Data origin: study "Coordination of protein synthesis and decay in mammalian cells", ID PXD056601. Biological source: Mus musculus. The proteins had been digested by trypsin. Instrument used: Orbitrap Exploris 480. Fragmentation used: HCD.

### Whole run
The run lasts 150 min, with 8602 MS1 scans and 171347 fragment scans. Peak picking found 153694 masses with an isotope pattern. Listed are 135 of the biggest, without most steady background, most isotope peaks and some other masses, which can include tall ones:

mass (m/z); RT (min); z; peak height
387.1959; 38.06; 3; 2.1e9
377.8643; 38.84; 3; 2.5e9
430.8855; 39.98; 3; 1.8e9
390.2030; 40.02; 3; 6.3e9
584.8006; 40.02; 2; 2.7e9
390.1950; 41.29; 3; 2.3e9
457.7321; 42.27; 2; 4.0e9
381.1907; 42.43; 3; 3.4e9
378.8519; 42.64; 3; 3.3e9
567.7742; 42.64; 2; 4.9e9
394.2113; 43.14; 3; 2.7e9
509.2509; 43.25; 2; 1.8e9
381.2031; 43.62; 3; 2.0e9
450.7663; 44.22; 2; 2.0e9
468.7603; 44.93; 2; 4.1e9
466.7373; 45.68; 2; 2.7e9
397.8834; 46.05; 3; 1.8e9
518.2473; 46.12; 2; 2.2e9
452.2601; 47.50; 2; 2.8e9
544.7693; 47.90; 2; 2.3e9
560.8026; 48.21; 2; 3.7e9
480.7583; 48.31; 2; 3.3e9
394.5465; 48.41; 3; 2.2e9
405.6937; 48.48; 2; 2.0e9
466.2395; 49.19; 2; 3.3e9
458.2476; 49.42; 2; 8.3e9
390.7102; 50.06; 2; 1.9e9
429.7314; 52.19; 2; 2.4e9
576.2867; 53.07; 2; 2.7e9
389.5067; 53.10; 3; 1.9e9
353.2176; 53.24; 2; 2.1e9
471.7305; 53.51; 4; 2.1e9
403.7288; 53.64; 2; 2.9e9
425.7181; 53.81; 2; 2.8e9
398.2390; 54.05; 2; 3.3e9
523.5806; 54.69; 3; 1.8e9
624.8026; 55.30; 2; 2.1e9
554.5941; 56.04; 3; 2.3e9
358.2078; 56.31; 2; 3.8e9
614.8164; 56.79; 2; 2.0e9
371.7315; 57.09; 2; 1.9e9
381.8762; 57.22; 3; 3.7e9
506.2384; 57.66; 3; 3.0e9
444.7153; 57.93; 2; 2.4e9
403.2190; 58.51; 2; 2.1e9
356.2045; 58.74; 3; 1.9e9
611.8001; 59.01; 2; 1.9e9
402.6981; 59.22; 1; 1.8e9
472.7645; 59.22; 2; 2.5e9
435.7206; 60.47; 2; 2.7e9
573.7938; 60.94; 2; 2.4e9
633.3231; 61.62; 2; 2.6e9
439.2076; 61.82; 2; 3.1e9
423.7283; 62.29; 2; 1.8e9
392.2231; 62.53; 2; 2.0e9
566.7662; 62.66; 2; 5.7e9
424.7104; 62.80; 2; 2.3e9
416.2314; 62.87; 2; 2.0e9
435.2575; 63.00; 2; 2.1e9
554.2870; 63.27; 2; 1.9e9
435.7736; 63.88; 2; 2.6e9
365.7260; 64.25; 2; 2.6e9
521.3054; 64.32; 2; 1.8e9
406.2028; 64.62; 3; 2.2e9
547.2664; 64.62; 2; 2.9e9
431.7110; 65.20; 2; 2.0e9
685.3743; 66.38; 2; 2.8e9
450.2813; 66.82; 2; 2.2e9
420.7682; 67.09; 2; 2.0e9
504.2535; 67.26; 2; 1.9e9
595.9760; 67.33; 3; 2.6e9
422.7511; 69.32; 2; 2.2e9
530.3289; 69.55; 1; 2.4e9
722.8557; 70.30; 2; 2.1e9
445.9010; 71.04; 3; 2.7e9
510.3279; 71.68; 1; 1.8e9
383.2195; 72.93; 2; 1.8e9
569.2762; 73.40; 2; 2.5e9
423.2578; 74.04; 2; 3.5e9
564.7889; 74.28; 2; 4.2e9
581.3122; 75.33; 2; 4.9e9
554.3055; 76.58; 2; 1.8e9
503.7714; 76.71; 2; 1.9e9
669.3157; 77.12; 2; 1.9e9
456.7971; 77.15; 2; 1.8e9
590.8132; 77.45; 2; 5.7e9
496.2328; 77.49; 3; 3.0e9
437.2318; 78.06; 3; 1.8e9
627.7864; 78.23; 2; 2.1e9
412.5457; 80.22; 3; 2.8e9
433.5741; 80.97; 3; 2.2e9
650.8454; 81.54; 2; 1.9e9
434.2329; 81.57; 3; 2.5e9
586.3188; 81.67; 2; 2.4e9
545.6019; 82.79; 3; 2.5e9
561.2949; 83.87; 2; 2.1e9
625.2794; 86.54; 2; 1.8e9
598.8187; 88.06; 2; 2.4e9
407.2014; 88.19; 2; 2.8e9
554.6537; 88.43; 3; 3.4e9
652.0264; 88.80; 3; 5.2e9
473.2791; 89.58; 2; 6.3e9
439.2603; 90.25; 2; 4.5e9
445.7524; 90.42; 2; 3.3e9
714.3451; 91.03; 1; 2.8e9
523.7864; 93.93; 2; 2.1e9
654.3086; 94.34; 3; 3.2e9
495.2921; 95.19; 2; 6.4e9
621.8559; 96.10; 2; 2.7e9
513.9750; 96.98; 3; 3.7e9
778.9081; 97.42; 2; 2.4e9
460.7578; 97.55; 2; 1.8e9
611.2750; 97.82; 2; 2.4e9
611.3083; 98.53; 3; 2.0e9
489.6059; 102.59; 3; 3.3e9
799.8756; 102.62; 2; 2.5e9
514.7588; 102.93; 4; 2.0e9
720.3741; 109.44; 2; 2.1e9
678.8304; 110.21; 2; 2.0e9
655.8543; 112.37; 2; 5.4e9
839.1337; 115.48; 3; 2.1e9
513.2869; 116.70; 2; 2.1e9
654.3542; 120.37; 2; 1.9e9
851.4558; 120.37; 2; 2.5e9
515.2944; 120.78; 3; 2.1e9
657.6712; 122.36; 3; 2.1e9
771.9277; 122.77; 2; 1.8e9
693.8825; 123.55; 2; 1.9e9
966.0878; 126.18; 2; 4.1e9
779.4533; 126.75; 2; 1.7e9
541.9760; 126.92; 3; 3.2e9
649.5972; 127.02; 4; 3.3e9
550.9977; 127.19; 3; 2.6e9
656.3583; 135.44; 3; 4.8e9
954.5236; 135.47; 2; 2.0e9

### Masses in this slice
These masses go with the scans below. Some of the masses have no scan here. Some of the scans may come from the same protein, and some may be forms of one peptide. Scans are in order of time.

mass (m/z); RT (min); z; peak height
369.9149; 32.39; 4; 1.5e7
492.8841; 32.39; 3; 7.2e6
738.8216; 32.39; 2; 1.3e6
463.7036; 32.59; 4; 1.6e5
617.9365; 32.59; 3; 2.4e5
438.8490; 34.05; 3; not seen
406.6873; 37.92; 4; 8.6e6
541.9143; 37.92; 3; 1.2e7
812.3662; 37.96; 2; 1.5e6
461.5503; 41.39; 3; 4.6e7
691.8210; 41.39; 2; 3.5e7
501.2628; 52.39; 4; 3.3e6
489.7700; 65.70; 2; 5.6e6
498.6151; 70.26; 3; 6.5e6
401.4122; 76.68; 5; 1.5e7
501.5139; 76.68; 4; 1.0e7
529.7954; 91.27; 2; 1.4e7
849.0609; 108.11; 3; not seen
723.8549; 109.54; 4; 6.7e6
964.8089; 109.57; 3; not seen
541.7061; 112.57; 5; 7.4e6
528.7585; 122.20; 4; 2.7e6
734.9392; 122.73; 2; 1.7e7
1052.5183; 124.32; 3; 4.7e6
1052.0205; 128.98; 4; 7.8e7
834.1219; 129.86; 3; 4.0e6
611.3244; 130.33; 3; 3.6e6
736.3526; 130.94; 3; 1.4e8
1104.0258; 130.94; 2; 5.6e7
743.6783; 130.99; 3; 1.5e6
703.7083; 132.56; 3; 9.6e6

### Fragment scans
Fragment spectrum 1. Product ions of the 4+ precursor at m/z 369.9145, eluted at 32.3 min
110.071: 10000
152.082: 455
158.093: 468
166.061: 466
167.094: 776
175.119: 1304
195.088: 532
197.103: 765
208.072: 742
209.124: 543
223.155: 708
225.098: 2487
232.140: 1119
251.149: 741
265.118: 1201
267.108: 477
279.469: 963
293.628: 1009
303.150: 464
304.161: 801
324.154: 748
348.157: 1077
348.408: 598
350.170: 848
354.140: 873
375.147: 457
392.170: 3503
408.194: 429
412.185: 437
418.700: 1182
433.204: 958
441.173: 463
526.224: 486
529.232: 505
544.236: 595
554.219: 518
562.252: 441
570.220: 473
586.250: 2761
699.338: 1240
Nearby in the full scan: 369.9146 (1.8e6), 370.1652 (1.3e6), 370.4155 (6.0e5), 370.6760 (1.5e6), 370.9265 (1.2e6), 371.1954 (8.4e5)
Peak labels: 110.071 immonium H, 158.093 y1-NH3, 167.094 internal-GH-CO, 175.119 y1, 195.088 internal-GH, 197.103 a2, 223.155 internal-HL-CO, 225.098 b2, 232.140 y2, 251.149 internal-HL, 265.118 y4^2, 267.108 internal-HE, 279.469 y7^3, 293.628 y5^2, 303.150 y8^3, 348.157 y12^4, 348.408 y12^4 M+1, 350.170 y6^2, 354.140 b3, 375.147 y3-NH3, 392.170 y3, 418.700 y7^2, 441.173 b4, 529.232 y4, 562.252 y10^2, 570.220 b5, 586.250 y5, 699.338 y6
Rank 1: SHESEAHLGHC[+57.0215]GR
Confidence: 0.99
Competing matches: none in contention
From: SUN domain-containing protein 1 (Sun1, Q9D666)

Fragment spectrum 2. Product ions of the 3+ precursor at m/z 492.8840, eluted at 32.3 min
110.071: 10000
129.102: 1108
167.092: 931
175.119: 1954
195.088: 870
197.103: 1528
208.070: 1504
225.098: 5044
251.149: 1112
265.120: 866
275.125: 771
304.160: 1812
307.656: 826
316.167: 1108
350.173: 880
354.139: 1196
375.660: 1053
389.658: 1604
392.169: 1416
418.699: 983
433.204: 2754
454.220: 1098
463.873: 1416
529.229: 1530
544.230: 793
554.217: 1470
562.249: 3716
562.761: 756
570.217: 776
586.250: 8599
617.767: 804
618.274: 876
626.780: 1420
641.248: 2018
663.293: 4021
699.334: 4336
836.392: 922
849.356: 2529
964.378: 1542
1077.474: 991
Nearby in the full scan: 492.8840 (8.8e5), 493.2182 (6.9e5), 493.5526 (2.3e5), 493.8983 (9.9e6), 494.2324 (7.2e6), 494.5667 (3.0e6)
The same neutral mass as scan 1, in a different charge state and at about the same time. The peaks in common include that scan's y3, y4, y4^2, y5, y6, y6^2, y7^2 and y10^2.
Peak labels: 110.071 immonium H, 167.092 internal-GH-CO, 175.119 y1, 195.088 internal-GH, 197.103 a2, 225.098 b2, 251.149 internal-HL, 265.120 y4^2, 350.173 y6^2, 354.139 b3, 389.658 b7^2, 392.169 y3, 418.699 y7^2, 454.220 y8^2, 463.873 y12^3, 529.229 y4, 562.249 y10^2, 570.217 b5, 586.250 y5, 617.767 y11-H2O^2, 626.780 y11^2, 641.248 b6, 699.334 y6, 836.392 y7
Rank 1: SHESEAHLGHC[+57.0215]GR
Confidence: 0.99
Competing matches: none in contention
From: SUN domain-containing protein 1 (Sun1, Q9D666)

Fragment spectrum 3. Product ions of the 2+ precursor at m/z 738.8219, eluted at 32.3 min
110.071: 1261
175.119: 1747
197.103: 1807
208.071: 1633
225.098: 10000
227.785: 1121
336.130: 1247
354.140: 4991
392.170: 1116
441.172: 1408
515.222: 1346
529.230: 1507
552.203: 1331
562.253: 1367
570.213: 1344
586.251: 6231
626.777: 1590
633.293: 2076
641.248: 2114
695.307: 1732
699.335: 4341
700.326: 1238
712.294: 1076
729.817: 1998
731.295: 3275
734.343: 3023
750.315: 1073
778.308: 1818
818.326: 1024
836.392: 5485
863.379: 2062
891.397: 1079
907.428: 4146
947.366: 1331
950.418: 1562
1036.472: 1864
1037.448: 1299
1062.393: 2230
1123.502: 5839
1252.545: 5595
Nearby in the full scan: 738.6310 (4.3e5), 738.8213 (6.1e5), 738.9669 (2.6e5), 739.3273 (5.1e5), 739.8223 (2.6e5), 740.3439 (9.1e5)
The same neutral mass as scan 1, at another charge and at about the same time. Recurring here: scan 1's b4, b5, y1, y3, y4, y5, y6 and y10^2.
Peak labels: 110.071 immonium H, 175.119 y1, 197.103 a2, 225.098 b2, 336.130 b3-H2O, 354.140 b3, 392.170 y3, 441.172 b4, 529.230 y4, 552.203 b5-H2O, 562.253 y10^2, 570.213 b5, 586.251 y5, 626.777 y11^2, 641.248 b6, 695.307 y12^2, 699.335 y6, 729.817 prec-H2O^2, 750.315 a7, 778.308 b7, 836.392 y7, 891.397 b8, 907.428 y8, 1036.472 y9, 1123.502 y10, 1252.545 y11
Rank 1: SHESEAHLGHC[+57.0215]GR
Confidence: 0.99
Competing matches: none in contention
From: SUN domain-containing protein 1 (Sun1, Q9D666)
Probable second peptide in the scan: RENDTDSEDNSSETSNQER, 3+, precursor 738.30. Ions: 515.222 b4, 633.293 y5, 731.295 b6, 734.343 y6, 818.326 b7, 863.379 y7, 947.366 b8, 950.418 y8, 1037.448 y9, 1062.393 b9

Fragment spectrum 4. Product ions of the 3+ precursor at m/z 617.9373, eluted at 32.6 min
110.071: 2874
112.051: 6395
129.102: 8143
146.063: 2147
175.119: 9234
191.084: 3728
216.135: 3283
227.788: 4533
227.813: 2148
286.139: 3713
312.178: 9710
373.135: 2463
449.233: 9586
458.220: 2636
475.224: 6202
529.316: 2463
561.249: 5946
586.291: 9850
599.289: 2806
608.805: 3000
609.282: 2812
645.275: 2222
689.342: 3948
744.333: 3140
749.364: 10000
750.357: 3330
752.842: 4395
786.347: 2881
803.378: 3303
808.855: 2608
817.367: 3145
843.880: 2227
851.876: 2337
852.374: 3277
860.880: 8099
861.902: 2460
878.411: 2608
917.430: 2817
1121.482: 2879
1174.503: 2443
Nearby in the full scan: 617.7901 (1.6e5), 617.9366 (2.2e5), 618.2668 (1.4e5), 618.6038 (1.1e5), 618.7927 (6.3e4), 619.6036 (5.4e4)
Peak labels: 129.102 y1-H2O, 191.084 a2, 373.135 internal-DQE, 529.316 y4, 645.275 y10^2, 689.342 y5, 744.333 y12-NH3^2, 752.842 y12^2, 786.347 y6-NH3, 803.378 y6, 808.855 y13-NH3^2, 817.367 y13^2, 851.876 y14-H2O^2, 852.374 y14-NH3^2, 860.880 y14^2, 917.430 y7
Rank 1: MSESKDQENNC[+57.0215]ERPK
Confidence: 0.99
Competing matches: none in contention
From: Zinc finger homeobox protein 4 (Zfhx4, Q9JJN2)

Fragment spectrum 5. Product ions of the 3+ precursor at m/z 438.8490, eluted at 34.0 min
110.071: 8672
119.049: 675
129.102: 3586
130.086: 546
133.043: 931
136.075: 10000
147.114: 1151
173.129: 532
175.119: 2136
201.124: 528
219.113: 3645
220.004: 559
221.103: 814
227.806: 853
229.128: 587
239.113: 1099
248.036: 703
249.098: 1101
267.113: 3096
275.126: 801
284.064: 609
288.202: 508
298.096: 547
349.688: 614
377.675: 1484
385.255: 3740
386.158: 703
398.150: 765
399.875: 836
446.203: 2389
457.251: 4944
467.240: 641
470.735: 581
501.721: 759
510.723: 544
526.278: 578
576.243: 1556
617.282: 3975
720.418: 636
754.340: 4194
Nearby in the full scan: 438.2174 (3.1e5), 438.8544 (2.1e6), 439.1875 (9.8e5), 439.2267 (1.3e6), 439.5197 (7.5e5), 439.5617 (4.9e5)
Peak labels: 110.071 immonium H, 133.043 immonium C(cam), 136.075 immonium Y, 175.119 y1, 229.128 y4^2, 267.113 a2, 275.126 internal-HH, 298.096 internal-HC[+57.0215], 377.675 y6^2, 398.150 internal-MEH, 446.203 y7^2, 457.251 y4, 501.721 y8-H2O^2, 510.723 y8^2, 576.243 y9^2, 617.282 y5, 754.340 y6
Rank 1: YMEHHC[+57.0215]PNAR
Confidence: 0.90
Competing matches: none in contention
From: Zinc finger homeobox protein 4 (Zfhx4, Q9JJN2)

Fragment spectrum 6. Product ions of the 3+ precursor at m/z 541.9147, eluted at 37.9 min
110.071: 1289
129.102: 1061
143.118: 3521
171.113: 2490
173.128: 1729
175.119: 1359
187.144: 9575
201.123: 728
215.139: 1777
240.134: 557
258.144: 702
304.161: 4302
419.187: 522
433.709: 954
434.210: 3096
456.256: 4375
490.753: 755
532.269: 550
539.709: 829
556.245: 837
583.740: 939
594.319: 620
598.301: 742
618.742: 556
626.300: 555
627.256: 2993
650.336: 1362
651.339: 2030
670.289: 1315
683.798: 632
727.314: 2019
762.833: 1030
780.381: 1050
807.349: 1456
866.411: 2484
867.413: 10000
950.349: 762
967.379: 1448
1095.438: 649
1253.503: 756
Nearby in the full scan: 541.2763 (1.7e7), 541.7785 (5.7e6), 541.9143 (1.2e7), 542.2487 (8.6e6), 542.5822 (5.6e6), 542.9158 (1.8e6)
Peak labels: 110.071 immonium H, 143.118 a2, 171.113 b2, 173.128 internal-SL-CO, 175.119 y1, 201.123 internal-SL, 240.134 b3-H2O, 258.144 b3, 304.161 y2, 419.187 y3, 539.709 y8-NH3^2, 556.245 y4, 583.740 y9^2, 618.742 y10-NH3^2, 627.256 y10^2, 670.289 y5, 683.798 y11^2, 727.314 y12^2, 762.833 y13^2, 807.349 y6, 950.349 y7-NH3, 967.379 y7, 1095.438 y8, 1253.503 y10
Rank 1: VASLSAQC[+57.0215]HNHDER
Confidence: 0.99
Competing matches: none in contention
From: SUN domain-containing protein 1 (Sun1, Q9D666)

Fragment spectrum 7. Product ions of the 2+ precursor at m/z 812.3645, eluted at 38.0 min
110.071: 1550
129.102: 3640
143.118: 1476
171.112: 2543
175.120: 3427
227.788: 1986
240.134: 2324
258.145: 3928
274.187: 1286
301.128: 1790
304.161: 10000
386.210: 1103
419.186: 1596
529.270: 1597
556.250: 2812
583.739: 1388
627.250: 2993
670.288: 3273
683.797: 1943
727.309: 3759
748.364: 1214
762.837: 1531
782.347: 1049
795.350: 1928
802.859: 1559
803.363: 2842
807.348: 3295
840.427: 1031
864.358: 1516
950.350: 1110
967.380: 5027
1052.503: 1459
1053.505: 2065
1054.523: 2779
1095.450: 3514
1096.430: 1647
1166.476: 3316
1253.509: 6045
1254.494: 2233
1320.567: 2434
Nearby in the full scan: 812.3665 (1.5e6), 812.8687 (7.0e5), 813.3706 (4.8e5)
The same neutral mass as scan 6, in a different charge state and at about the same time. Shared peaks include scan 6's y7, y8, y9^2, y10, y10^2, y11^2, y12^2 and y13^2.
Peak labels: 110.071 immonium H, 143.118 a2, 171.112 b2, 175.120 y1, 240.134 b3-H2O, 258.145 b3, 304.161 y2, 419.186 y3, 556.250 y4, 583.739 y9^2, 627.250 y10^2, 670.288 y5, 683.797 y11^2, 727.309 y12^2, 762.837 y13^2, 803.363 prec-H2O^2, 807.348 y6, 950.350 y7-NH3, 967.380 y7, 1095.450 y8, 1166.476 y9, 1253.509 y10, 1320.567 b12
Rank 1: VASLSAQC[+57.0215]HNHDER
Confidence: 0.99
Competing matches: none in contention
From: SUN domain-containing protein 1 (Sun1, Q9D666)

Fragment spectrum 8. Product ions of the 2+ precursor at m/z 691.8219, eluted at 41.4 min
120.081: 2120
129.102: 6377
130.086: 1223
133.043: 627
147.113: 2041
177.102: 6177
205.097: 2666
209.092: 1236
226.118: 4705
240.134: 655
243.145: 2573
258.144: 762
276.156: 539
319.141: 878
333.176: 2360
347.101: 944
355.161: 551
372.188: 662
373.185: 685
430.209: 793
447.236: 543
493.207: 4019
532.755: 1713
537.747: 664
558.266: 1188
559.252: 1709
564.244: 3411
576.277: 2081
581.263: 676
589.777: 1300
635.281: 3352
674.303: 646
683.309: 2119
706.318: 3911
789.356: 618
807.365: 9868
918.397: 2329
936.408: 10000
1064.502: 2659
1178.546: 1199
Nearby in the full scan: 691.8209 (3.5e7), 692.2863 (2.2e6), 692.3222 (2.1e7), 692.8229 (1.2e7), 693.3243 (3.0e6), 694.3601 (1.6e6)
Peak labels: 120.081 immonium F, 129.102 y1-H2O, 130.086 y1-NH3, 133.043 immonium C(cam), 147.113 y1, 177.102 a2, 205.097 b2, 243.145 internal-NK, 258.144 y2-H2O, 276.156 y2, 319.141 b3, 333.176 y3, 347.101 internal-C[+57.0215]GE, 372.188 internal-NKE, 430.209 b4-NH3, 447.236 b4, 493.207 y4, 532.755 y10^2, 558.266 b5-H2O, 559.252 b5-NH3, 564.244 y5, 576.277 b5, 581.263 y11-NH3^2, 589.777 y11^2, 635.281 y6, 683.309 prec-NH3^2, 706.318 y7, 789.356 y8-H2O, 807.365 y8, 918.397 y9-H2O, 936.408 y9, 1064.502 y10, 1178.546 y11
Rank 1: GFNKETAAAC[+57.0215]GEK
Confidence: 0.99
Competing matches: none in contention
From: Translin (Tsn, Q62348)

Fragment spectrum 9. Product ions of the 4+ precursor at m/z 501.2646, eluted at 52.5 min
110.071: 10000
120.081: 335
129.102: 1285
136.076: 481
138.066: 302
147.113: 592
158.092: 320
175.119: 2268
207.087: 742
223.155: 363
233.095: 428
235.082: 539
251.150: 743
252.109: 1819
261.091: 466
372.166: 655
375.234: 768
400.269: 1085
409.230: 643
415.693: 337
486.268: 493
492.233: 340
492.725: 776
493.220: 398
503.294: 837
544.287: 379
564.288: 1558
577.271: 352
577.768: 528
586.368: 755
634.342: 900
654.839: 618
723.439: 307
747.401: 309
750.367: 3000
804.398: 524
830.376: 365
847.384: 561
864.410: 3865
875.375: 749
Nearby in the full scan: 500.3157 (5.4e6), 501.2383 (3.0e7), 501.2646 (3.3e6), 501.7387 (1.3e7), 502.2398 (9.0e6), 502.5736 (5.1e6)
Peak labels: 110.071 immonium H, 158.092 y1-NH3, 175.119 y1, 223.155 a2, 251.150 b2, 409.230 y3, 564.288 b10^2, 634.342 y5
Rank 1: HLEIHTATHSQLPQPHR
Confidence: 0.90
Competing matches: none in contention
From: SUN domain-containing protein 1 (Sun1, Q9D666)

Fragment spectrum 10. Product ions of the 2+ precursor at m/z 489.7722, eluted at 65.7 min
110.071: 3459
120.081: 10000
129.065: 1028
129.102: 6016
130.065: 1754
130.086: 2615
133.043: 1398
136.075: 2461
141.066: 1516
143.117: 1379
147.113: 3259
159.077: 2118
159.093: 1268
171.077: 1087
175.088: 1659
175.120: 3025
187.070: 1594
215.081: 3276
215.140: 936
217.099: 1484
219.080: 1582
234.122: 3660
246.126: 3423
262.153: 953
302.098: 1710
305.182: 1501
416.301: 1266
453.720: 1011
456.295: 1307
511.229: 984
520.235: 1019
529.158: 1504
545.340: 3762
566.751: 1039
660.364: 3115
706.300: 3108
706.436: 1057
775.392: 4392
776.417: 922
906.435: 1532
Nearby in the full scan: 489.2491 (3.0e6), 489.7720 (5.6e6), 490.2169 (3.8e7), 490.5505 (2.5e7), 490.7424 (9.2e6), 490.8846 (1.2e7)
Peak labels: 136.075 immonium Y, 175.120 y1, 706.436 y6
Rank 1: GSQGYLVVR
Confidence: 0.40
Competing matches: none in contention
From: SUN domain-containing protein 1 (Sun1, Q9D666), if the peptide is right
Probable second peptide in the scan: NFGEDMDDERLK, 3+, precursor 490.22. Ions: 147.113 y1, 416.301 y3, 545.340 y4, 660.364 y5, 775.392 y6, 906.435 y7

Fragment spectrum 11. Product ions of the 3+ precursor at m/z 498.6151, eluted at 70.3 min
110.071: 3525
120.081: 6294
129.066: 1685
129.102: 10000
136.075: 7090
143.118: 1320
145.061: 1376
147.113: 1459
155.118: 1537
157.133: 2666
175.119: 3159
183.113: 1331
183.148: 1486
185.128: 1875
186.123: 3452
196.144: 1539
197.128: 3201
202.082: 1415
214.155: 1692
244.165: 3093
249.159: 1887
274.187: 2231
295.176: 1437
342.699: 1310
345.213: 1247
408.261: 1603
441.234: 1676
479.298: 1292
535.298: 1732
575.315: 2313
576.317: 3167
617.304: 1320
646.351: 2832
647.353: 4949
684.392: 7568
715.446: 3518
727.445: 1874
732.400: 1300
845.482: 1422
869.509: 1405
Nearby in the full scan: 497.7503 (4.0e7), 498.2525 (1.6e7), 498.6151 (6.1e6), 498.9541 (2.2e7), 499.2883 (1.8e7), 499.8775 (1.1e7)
Peak labels: 136.075 immonium Y, 175.119 y1, 249.159 a2, 274.187 y2, 732.400 y6, 845.482 y7
Rank 1: YLTTAVITNKDVR
Confidence: 0.65
Competing matches: none in contention
From: Eukaryotic translation initiation factor 3 subunit E (Eif3e, P60229), if the peptide is right

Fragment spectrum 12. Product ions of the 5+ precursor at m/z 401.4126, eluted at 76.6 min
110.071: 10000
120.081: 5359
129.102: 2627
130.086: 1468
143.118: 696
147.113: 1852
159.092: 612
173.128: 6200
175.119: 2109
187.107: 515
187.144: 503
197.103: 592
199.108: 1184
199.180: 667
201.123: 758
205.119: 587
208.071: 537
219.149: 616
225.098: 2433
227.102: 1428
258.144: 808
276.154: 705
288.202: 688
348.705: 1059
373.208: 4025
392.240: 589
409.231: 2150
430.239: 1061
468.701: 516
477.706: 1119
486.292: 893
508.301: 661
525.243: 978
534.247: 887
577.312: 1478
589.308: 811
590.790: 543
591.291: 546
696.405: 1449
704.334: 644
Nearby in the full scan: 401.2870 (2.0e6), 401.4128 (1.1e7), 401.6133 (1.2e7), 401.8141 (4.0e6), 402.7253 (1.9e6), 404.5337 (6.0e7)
Peak labels: 110.071 immonium H, 120.081 immonium F, 129.102 y1-H2O, 130.086 y1-NH3, 147.113 y1, 173.128 a2, 187.107 y3^2, 197.103 internal-SH-CO, 199.108 internal-PE-CO, 201.123 b2, 225.098 internal-SH, 227.102 internal-PE, 258.144 y2-H2O, 276.154 y2, 373.208 y3, 486.292 y4
Rank 1: SLSHFSAGEHTILHLPEK
Confidence: 0.90
Competing matches: none in contention
From: Focadhesin (Focad, A2AKG8)

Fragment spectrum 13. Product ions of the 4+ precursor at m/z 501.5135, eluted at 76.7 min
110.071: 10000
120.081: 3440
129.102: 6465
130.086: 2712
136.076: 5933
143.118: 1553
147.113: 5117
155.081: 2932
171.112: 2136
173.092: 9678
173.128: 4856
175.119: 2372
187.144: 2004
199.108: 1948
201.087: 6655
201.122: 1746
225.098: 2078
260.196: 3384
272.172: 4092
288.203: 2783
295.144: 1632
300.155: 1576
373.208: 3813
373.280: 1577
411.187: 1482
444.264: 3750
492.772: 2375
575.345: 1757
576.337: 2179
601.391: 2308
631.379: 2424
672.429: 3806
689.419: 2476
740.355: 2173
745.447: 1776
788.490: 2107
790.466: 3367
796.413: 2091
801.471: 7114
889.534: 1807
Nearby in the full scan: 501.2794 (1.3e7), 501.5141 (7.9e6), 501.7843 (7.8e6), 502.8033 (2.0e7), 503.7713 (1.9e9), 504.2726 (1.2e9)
Same neutral mass as scan 12, in a different charge state and at about the same time. Shared peaks include that scan's b2, y1 and y3.
Peak labels: 110.071 immonium H, 120.081 immonium F, 129.102 y1-H2O, 130.086 y1-NH3, 147.113 y1, 173.128 a2, 201.122 b2, 373.208 y3
Rank 1: SLSHFSAGEHTILHLPEK
Confidence: 0.60
Competing matches: none in contention
From: Focadhesin (Focad, A2AKG8), if the peptide is right

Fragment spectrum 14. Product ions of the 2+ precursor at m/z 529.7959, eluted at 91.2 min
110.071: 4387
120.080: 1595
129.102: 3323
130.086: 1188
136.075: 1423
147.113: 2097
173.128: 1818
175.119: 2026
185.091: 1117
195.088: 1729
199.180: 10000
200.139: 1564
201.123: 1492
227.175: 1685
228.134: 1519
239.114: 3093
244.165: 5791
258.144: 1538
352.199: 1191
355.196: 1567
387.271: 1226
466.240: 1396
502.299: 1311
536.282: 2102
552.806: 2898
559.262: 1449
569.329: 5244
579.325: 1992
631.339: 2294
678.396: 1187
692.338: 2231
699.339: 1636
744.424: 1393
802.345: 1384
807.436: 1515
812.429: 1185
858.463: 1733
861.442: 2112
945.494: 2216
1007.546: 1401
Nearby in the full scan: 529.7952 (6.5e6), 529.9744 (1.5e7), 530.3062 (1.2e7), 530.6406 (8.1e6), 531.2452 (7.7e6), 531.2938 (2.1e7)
Peak labels: 173.128 a2, 175.119 y1, 201.123 b2, 387.271 y3, 502.299 y4, 631.339 y5, 744.424 y6, 858.463 y7, 945.494 y8
Rank 1: LSNLEDVLR
Confidence: 0.99
Competing matches: none in contention
From: SUN domain-containing protein 1 (Sun1, Q9D666)

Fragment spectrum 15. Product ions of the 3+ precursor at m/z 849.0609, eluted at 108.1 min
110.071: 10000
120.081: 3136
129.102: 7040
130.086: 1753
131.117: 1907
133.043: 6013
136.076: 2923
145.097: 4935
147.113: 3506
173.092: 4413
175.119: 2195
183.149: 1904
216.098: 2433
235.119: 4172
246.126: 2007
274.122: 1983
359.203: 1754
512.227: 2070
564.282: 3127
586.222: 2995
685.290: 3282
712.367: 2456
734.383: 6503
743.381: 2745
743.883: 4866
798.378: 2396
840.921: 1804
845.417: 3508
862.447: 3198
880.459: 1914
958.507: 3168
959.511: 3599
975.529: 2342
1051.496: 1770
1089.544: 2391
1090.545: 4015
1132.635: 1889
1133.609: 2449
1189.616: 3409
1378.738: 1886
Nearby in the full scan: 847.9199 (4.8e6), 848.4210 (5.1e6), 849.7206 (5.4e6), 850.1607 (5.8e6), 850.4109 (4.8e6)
Peak labels: 110.071 immonium H, 129.102 y1-H2O, 130.086 y1-NH3, 133.043 immonium C(cam), 145.097 a2, 147.113 y1, 173.092 b2, 564.282 y5, 734.383 y7, 845.417 y8-NH3, 862.447 y8, 958.507 y9-NH3, 959.511 y9-NH3 M+1, 975.529 y9, 1133.609 y11
Rank 1: TASQPC[+57.0215]HPEMC[+57.0215]LSALQGLSQAMK
Confidence: 0.90
Competing matches: none in contention
From: Focadhesin (Focad, A2AKG8)

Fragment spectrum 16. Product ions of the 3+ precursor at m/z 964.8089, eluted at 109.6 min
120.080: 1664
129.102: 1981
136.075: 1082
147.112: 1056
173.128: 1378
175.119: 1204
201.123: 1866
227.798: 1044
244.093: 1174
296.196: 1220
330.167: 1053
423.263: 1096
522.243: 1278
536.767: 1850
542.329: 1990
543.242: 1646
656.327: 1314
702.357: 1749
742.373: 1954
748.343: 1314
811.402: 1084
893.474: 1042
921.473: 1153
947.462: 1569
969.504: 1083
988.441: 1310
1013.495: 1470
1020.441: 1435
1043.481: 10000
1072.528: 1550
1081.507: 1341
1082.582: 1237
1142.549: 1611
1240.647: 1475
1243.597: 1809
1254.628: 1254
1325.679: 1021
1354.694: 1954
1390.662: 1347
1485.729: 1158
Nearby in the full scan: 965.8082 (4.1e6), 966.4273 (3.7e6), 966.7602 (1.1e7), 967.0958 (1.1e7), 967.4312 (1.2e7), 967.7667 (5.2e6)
Peak labels: 120.080 immonium F, 129.102 y1-H2O, 147.112 y1, 522.243 y9^2, 536.767 b9^2, 542.329 y5, 702.357 y6, 742.373 b6, 1043.481 y9, 1072.528 b9, 1142.549 y10, 1243.597 y11, 1390.662 y12, 1485.729 b13-NH3
Rank 1: VLREEDSKDVMSLFTVPEDC[+57.0215]PIGQK
Confidence: 0.90
Competing matches: none in contention
From: AMP deaminase 3 (Ampd3, O08739)
Probable second peptide in the scan: ISIEMNGTLEDQLSHLK, 2+, precursor 964.49. Ions: 201.123 b2, 969.504 y8, 1082.582 y9, 1240.647 y11, 1354.694 y12

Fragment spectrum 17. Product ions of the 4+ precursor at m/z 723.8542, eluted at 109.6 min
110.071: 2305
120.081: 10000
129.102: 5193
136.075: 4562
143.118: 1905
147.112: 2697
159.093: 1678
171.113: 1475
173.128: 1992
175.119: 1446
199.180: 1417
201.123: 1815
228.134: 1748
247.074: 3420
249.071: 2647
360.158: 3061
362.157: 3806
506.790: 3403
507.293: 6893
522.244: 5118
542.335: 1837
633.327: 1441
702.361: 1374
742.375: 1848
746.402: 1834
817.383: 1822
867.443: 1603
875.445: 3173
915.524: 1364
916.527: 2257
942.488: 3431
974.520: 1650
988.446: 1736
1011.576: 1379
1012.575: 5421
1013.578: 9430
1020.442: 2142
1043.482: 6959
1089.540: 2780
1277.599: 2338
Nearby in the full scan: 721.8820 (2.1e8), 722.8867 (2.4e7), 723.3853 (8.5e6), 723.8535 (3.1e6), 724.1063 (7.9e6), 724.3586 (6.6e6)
Same neutral mass as scan 16, in a different charge state and at about the same time. Recurring here: scan 16's b6, y1, y5, y6, y9 and y9^2.
Peak labels: 120.081 immonium F, 129.102 y1-H2O, 147.112 y1, 522.244 y9^2, 542.335 y5, 702.361 y6, 742.375 b6, 817.383 y7, 1043.482 y9
Rank 1: VLREEDSKDVMSLFTVPEDC[+57.0215]PIGQK
Confidence: 0.90
Competing matches: none in contention
From: AMP deaminase 3 (Ampd3, O08739)
Probable second peptide in the scan: VAGMDVELTVEER, 2+, precursor 724.36. Ions: 171.113 b2, 175.119 y1, 228.134 b3, 746.402 y6, 875.445 y7, 974.520 y8, 1089.540 y9, 1277.599 y11

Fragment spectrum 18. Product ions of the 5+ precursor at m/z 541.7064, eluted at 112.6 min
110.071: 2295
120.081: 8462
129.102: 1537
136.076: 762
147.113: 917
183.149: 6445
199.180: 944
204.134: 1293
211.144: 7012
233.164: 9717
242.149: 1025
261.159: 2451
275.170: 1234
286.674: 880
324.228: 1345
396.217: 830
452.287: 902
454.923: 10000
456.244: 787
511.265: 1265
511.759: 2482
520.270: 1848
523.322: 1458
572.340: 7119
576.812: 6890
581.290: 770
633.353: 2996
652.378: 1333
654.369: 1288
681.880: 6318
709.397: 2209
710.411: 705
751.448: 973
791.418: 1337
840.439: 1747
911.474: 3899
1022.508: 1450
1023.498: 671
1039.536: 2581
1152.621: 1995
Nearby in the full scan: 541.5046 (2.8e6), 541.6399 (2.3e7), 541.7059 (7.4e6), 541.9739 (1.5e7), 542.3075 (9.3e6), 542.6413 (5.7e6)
Peak labels: 110.071 immonium H, 129.102 y1-H2O, 136.076 immonium Y, 147.113 y1, 652.378 b6, 751.448 y7, 911.474 b16-H2O^2, 1152.621 b21-NH3^2
Rank 1: LGRPLDPVSYNHILYTLPTLGVHK isolated at M+1
Confidence: 0.50
Competing matches: none in contention
From: Focadhesin (Focad, A2AKG8), if the peptide is right

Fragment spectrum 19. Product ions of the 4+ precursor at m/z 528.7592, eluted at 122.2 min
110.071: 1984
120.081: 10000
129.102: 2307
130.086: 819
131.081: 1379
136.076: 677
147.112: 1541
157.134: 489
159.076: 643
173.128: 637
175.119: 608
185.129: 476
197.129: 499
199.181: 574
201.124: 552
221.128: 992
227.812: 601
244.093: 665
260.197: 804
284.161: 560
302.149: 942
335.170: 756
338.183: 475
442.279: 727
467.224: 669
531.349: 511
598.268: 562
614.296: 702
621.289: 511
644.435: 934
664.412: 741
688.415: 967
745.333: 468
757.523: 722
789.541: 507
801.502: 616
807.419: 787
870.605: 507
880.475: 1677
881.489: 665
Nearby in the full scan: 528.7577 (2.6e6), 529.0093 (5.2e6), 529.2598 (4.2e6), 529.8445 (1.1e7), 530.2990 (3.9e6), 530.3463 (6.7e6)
Peak labels: 110.071 immonium H, 120.081 immonium F, 129.102 y1-H2O, 130.086 y1-NH3, 147.112 y1, 173.128 internal-SL-CO, 201.124 internal-SL, 244.093 internal-NE, 260.197 y2, 338.183 internal-SLH, 467.224 internal-SLHE, 614.296 b5, 664.412 y5, 745.333 b6, 880.475 y7
Rank 1: FSLHEMLNEMSEFKELK
Confidence: 0.90
Competing matches: none in contention
From: AMP deaminase 3 (Ampd3, O08739)

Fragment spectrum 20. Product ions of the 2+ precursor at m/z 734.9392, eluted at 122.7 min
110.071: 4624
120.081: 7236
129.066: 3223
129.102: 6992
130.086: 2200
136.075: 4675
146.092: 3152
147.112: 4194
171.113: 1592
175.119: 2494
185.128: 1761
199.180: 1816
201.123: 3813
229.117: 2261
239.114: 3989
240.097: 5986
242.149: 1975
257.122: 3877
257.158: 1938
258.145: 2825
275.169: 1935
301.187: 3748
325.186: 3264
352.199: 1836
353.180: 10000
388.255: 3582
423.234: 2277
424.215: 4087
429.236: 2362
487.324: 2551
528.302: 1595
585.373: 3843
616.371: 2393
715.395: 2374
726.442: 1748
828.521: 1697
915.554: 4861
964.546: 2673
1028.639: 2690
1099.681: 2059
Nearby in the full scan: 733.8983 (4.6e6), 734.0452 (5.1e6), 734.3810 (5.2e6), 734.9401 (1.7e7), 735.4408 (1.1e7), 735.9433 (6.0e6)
Peak labels: 129.102 y1-H2O, 130.086 y1-NH3, 147.112 y1, 185.128 internal-LA, 201.123 internal-LS, 229.117 internal-VE, 239.114 b2-H2O, 240.097 b2-NH3, 242.149 internal-QL, 257.122 b2, 258.145 y2-NH3, 275.169 y2, 352.199 b3-H2O, 353.180 b3-NH3, 388.255 y3, 423.234 b4-H2O, 424.215 b4-NH3, 429.236 internal-SLVE, 487.324 y4, 616.371 y5, 828.521 y7, 915.554 y8, 964.546 b9-H2O, 1028.639 y9, 1099.681 y10
Rank 1: QQLALSLVEVLQK
Confidence: 0.99
Competing matches: none in contention
From: Focadhesin (Focad, A2AKG8)

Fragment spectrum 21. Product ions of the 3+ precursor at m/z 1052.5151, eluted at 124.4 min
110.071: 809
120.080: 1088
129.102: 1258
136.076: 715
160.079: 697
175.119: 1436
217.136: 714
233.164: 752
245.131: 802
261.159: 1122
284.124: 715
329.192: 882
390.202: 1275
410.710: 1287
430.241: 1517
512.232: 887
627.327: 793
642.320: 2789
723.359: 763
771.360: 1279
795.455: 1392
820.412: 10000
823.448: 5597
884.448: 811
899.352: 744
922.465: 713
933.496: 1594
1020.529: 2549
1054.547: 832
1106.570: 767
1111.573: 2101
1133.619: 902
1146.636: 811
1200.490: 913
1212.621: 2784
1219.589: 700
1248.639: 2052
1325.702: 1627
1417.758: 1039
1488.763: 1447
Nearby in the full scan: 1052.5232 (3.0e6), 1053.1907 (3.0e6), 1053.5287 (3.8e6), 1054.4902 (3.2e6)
Peak labels: 120.080 immonium F, 175.119 y1, 284.124 internal-PGE, 410.710 y7^2, 512.232 internal-PGELD, 627.327 b5, 723.359 y6, 795.455 a7, 820.412 y7, 823.448 b7, 933.496 y8, 1020.529 y9, 1106.570 b10, 1133.619 y10, 1248.639 y11
Rank 1: IRPEMPVPGELDEEESVDLSIPGAC[+57.0215]FLR
Confidence: 0.90
Competing matches: none in contention
From: Focadhesin (Focad, A2AKG8)
Probable second peptide in the scan: FLEVQYLTGGLIEPDTPGR, 2+, precursor 1053.05. Ions: 261.159 b2, 329.192 y3, 390.202 b3, 430.241 y4, 642.320 y6, 771.360 y7, 884.448 y8, 1054.547 y10, 1111.573 y11, 1212.621 y12, 1325.702 y13, 1488.763 y14

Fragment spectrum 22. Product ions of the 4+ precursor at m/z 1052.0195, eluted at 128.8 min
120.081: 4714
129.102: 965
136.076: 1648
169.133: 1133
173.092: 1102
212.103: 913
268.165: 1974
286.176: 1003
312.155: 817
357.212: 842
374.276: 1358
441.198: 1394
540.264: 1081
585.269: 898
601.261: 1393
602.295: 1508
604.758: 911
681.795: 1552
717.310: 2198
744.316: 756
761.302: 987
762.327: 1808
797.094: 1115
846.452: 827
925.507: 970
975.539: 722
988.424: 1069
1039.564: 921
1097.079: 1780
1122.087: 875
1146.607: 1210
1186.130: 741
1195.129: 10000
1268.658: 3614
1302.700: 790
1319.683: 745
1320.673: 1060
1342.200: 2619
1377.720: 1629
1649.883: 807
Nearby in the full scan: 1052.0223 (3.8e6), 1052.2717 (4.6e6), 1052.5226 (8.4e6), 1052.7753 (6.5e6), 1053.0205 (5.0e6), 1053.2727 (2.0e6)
Peak labels: 120.081 immonium F, 129.102 y1-H2O, 136.076 immonium Y, 173.092 b2, 268.165 b3-H2O, 286.176 b3, 312.155 internal-PVD, 357.212 b4, 374.276 y3, 441.198 internal-PVDE, 540.264 internal-PVDEV, 585.269 b6-NH3, 602.295 b6, 744.316 b7-H2O, 762.327 b7, 797.094 y21^3, 925.507 y16^2, 988.424 b9, 1039.564 y18^2, 1097.079 y19^2, 1146.607 y20^2, 1186.130 y21-H2O^2, 1195.129 y21^2, 1268.658 y22^2, 1302.700 y11, 1342.200 y23^2, 1377.720 y24^2, 1649.883 y14
Rank 1: ATIANMC[+57.0215]PEYGATAAFFPVDEVSIAYLLQTGREEDKVK
Confidence: 0.90
Competing matches: none in contention
From: Cytoplasmic aconitate hydratase (Aco1, P28271)

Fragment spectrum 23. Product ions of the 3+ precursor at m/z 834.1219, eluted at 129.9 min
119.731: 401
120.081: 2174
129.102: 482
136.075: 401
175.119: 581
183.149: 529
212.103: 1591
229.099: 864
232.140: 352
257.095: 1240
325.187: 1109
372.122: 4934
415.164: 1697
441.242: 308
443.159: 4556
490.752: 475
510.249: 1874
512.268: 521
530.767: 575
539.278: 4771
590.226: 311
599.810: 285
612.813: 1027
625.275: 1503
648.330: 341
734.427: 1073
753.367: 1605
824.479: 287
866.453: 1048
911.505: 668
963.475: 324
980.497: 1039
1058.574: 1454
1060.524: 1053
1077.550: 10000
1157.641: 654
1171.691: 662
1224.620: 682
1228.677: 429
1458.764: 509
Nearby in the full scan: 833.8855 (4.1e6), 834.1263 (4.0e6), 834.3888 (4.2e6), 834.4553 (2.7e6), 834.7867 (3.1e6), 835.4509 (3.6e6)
Peak labels: 120.081 immonium F, 129.102 y1-H2O, 734.427 y6, 1171.691 y10
Rank 1: VTTQLAQADSSQVPNLIPVLMFK
Confidence: 0.60
Competing matches: none in contention
From: Focadhesin (Focad, A2AKG8), if the peptide is right

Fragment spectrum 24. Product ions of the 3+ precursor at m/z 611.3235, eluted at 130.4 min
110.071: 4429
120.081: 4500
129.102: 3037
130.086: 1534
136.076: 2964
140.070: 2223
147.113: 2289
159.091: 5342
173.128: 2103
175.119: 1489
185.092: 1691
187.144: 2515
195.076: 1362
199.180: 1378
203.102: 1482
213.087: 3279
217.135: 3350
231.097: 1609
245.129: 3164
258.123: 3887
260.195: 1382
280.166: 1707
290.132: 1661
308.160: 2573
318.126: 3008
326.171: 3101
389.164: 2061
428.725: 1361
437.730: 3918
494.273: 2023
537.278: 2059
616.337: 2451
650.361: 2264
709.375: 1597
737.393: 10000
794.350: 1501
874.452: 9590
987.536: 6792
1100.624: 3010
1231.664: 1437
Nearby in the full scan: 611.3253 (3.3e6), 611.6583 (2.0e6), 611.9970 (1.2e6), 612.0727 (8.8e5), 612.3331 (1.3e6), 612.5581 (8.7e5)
Peak labels: 110.071 immonium H, 136.076 immonium Y, 159.091 immonium W, 175.119 y1, 203.102 a2, 213.087 b2-H2O, 217.135 internal-MI-CO, 231.097 b2, 245.129 internal-MI, 258.123 internal-AW, 290.132 internal-WM-CO, 318.126 internal-WM, 326.171 b3-H2O, 389.164 internal-AWM, 428.725 y7-H2O^2, 437.730 y7^2, 494.273 y8^2, 537.278 y4, 616.337 y10^2, 650.361 y5, 709.375 y11^2, 737.393 y6, 874.452 y7, 987.536 y8, 1100.624 y9, 1231.664 y10
Rank 1: ETLAWMILHSLYQAR
Confidence: 0.99
Competing matches: none in contention
From: Focadhesin (Focad, A2AKG8)

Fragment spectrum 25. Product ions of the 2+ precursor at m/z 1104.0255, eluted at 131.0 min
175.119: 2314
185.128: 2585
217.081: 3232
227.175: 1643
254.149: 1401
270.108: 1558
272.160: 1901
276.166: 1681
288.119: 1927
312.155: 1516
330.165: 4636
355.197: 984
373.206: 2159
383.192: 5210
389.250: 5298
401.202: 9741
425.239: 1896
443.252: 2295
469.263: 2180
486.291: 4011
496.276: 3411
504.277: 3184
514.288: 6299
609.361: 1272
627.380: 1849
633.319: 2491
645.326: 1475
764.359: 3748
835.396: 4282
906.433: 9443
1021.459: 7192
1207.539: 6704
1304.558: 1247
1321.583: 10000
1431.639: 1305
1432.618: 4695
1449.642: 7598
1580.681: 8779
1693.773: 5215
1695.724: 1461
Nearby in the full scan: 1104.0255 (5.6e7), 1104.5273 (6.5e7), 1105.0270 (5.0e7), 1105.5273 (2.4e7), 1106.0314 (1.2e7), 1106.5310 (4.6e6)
Peak labels: 175.119 y1, 185.128 b2, 217.081 internal-SE, 227.175 internal-IL, 254.149 b3-H2O, 270.108 internal-ASE-H2O, 272.160 b3, 276.166 y2, 288.119 internal-ASE, 312.155 internal-SEI-H2O, 330.165 internal-SEI, 373.206 a4, 383.192 b4-H2O, 389.250 y3, 401.202 b4, 443.252 internal-SEIL, 486.291 a5, 496.276 b5-H2O, 504.277 y4, 514.288 b5, 609.361 b6-H2O, 633.319 y5, 764.359 y6, 835.396 y7, 906.433 y8, 1021.459 y9, 1207.539 y10, 1304.558 y11-NH3, 1321.583 y11, 1431.639 y12-H2O, 1432.618 y12-NH3, 1449.642 y12, 1580.681 y13, 1693.773 y14
Rank 1: LASEILMQNWDAAMEDLTR
Confidence: 0.99
Competing matches: none in contention
From: Eukaryotic translation initiation factor 3 subunit E (Eif3e, P60229)

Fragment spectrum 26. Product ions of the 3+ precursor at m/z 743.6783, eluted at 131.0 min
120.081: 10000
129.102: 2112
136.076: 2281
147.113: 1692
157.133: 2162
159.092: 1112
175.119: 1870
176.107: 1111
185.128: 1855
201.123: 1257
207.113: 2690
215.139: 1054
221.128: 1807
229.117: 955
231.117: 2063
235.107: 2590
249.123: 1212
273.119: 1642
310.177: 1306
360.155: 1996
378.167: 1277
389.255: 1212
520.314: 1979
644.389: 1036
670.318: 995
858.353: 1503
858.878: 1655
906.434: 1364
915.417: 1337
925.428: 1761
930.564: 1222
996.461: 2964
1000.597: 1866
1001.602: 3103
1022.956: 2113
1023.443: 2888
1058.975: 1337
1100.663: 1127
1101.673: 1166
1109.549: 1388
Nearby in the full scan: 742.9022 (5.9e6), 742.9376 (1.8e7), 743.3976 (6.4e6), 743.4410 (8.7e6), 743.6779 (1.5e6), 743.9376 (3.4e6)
Peak labels: none made
Rank 1: not identified

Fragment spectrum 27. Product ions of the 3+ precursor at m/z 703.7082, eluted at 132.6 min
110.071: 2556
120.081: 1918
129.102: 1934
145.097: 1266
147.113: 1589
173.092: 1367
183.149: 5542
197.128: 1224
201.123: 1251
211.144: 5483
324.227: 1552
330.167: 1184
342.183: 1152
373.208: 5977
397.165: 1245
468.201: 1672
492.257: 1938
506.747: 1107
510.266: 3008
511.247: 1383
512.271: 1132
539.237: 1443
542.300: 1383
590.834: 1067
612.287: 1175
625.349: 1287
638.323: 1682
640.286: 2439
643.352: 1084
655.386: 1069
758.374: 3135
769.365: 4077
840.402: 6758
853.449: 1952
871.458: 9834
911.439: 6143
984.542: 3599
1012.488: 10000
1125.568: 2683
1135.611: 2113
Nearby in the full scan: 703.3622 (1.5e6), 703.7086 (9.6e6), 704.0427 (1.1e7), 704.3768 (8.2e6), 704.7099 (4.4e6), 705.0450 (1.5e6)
Peak labels: 110.071 immonium H, 129.102 y1-H2O, 145.097 internal-TA-CO, 147.113 y1, 173.092 internal-TA, 183.149 a2, 201.123 internal-SL, 211.144 b2, 324.227 b3, 330.167 internal-LTD, 342.183 internal-PLM, 373.208 y3, 397.165 internal-MQH, 468.201 internal-AMQH, 492.257 y4-H2O, 506.747 y9^2, 510.266 y4, 542.300 b5, 638.323 y5, 643.352 internal-PLMSLT, 655.386 b6, 769.365 y6, 840.402 y7, 853.449 b8-H2O, 871.458 b8, 911.439 y8, 984.542 b9, 1012.488 y9, 1125.568 y10
Rank 1: LPLMSLTDLLTAAMQHPEK
Confidence: 0.95
Competing matches: none in contention
From: Focadhesin (Focad, A2AKG8)

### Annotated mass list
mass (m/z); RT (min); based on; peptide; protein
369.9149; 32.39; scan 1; SHESEAHLGHC[+57.0215]GR; Sun1
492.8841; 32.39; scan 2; SHESEAHLGHC[+57.0215]GR; Sun1
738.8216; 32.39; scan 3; SHESEAHLGHC[+57.0215]GR; Sun1
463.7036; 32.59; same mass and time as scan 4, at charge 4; MSESKDQENNC[+57.0215]ERPK; Zfhx4
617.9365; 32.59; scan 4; MSESKDQENNC[+57.0215]ERPK; Zfhx4
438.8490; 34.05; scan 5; YMEHHC[+57.0215]PNAR; Zfhx4
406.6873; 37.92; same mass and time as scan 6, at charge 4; VASLSAQC[+57.0215]HNHDER; Sun1
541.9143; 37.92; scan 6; VASLSAQC[+57.0215]HNHDER; Sun1
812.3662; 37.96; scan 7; VASLSAQC[+57.0215]HNHDER; Sun1
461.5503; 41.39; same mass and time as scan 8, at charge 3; GFNKETAAAC[+57.0215]GEK; Tsn
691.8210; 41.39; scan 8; GFNKETAAAC[+57.0215]GEK; Tsn
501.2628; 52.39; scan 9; HLEIHTATHSQLPQPHR; Sun1
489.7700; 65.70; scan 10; GSQGYLVVR (only a guess); Sun1, if the peptide is right
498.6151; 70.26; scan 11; YLTTAVITNKDVR (uncertain); Eif3e, if the peptide is right
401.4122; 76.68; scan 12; SLSHFSAGEHTILHLPEK; Focad
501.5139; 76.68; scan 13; SLSHFSAGEHTILHLPEK (uncertain); Focad, if the peptide is right
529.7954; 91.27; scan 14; LSNLEDVLR; Sun1
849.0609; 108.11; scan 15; TASQPC[+57.0215]HPEMC[+57.0215]LSALQGLSQAMK; Focad
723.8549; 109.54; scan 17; VLREEDSKDVMSLFTVPEDC[+57.0215]PIGQK; Ampd3
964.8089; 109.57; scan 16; VLREEDSKDVMSLFTVPEDC[+57.0215]PIGQK; Ampd3
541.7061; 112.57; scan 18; LGRPLDPVSYNHILYTLPTLGVHK isolated at M+1 (uncertain); Focad, if the peptide is right
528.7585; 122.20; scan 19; FSLHEMLNEMSEFKELK; Ampd3
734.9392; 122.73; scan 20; QQLALSLVEVLQK; Focad
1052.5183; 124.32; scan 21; IRPEMPVPGELDEEESVDLSIPGAC[+57.0215]FLR; Focad
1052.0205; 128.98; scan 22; ATIANMC[+57.0215]PEYGATAAFFPVDEVSIAYLLQTGREEDKVK; Aco1
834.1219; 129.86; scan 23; VTTQLAQADSSQVPNLIPVLMFK (uncertain); Focad, if the peptide is right
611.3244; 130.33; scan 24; ETLAWMILHSLYQAR; Focad
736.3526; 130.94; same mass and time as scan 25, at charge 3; LASEILMQNWDAAMEDLTR; Eif3e
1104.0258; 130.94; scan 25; LASEILMQNWDAAMEDLTR; Eif3e
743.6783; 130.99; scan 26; no label; -
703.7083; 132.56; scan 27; LPLMSLTDLLTAAMQHPEK; Focad

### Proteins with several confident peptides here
- Scans 1, 2, 3, 6, 7, 9 and 14: 4 peptides of SUN domain-containing protein 1 (Sun1, Q9D666). These scans cover residues 280-292, 315-331, 494-507 and 570-578 of its 913 residues. Scan 10 may belong here too.
- Scans 4 and 5: 2 peptides of Zinc finger homeobox protein 4 (Zfhx4, Q9JJN2). These scans cover residues 95-104 and 434-448 of its 3550 residues.
- Scans 12, 15, 20, 21, 24 and 27: 6 peptides of Focadhesin (Focad, A2AKG8). These scans cover residues 378-390, 713-758, 1493-1515 and 1592-1625 of its 1798 residues. Scans 13, 18 and 23 may belong here too.
- Scans 16, 17 and 19: 2 peptides of AMP deaminase 3 (Ampd3, O08739). These scans cover residues 28-52 and 284-300 of its 766 residues.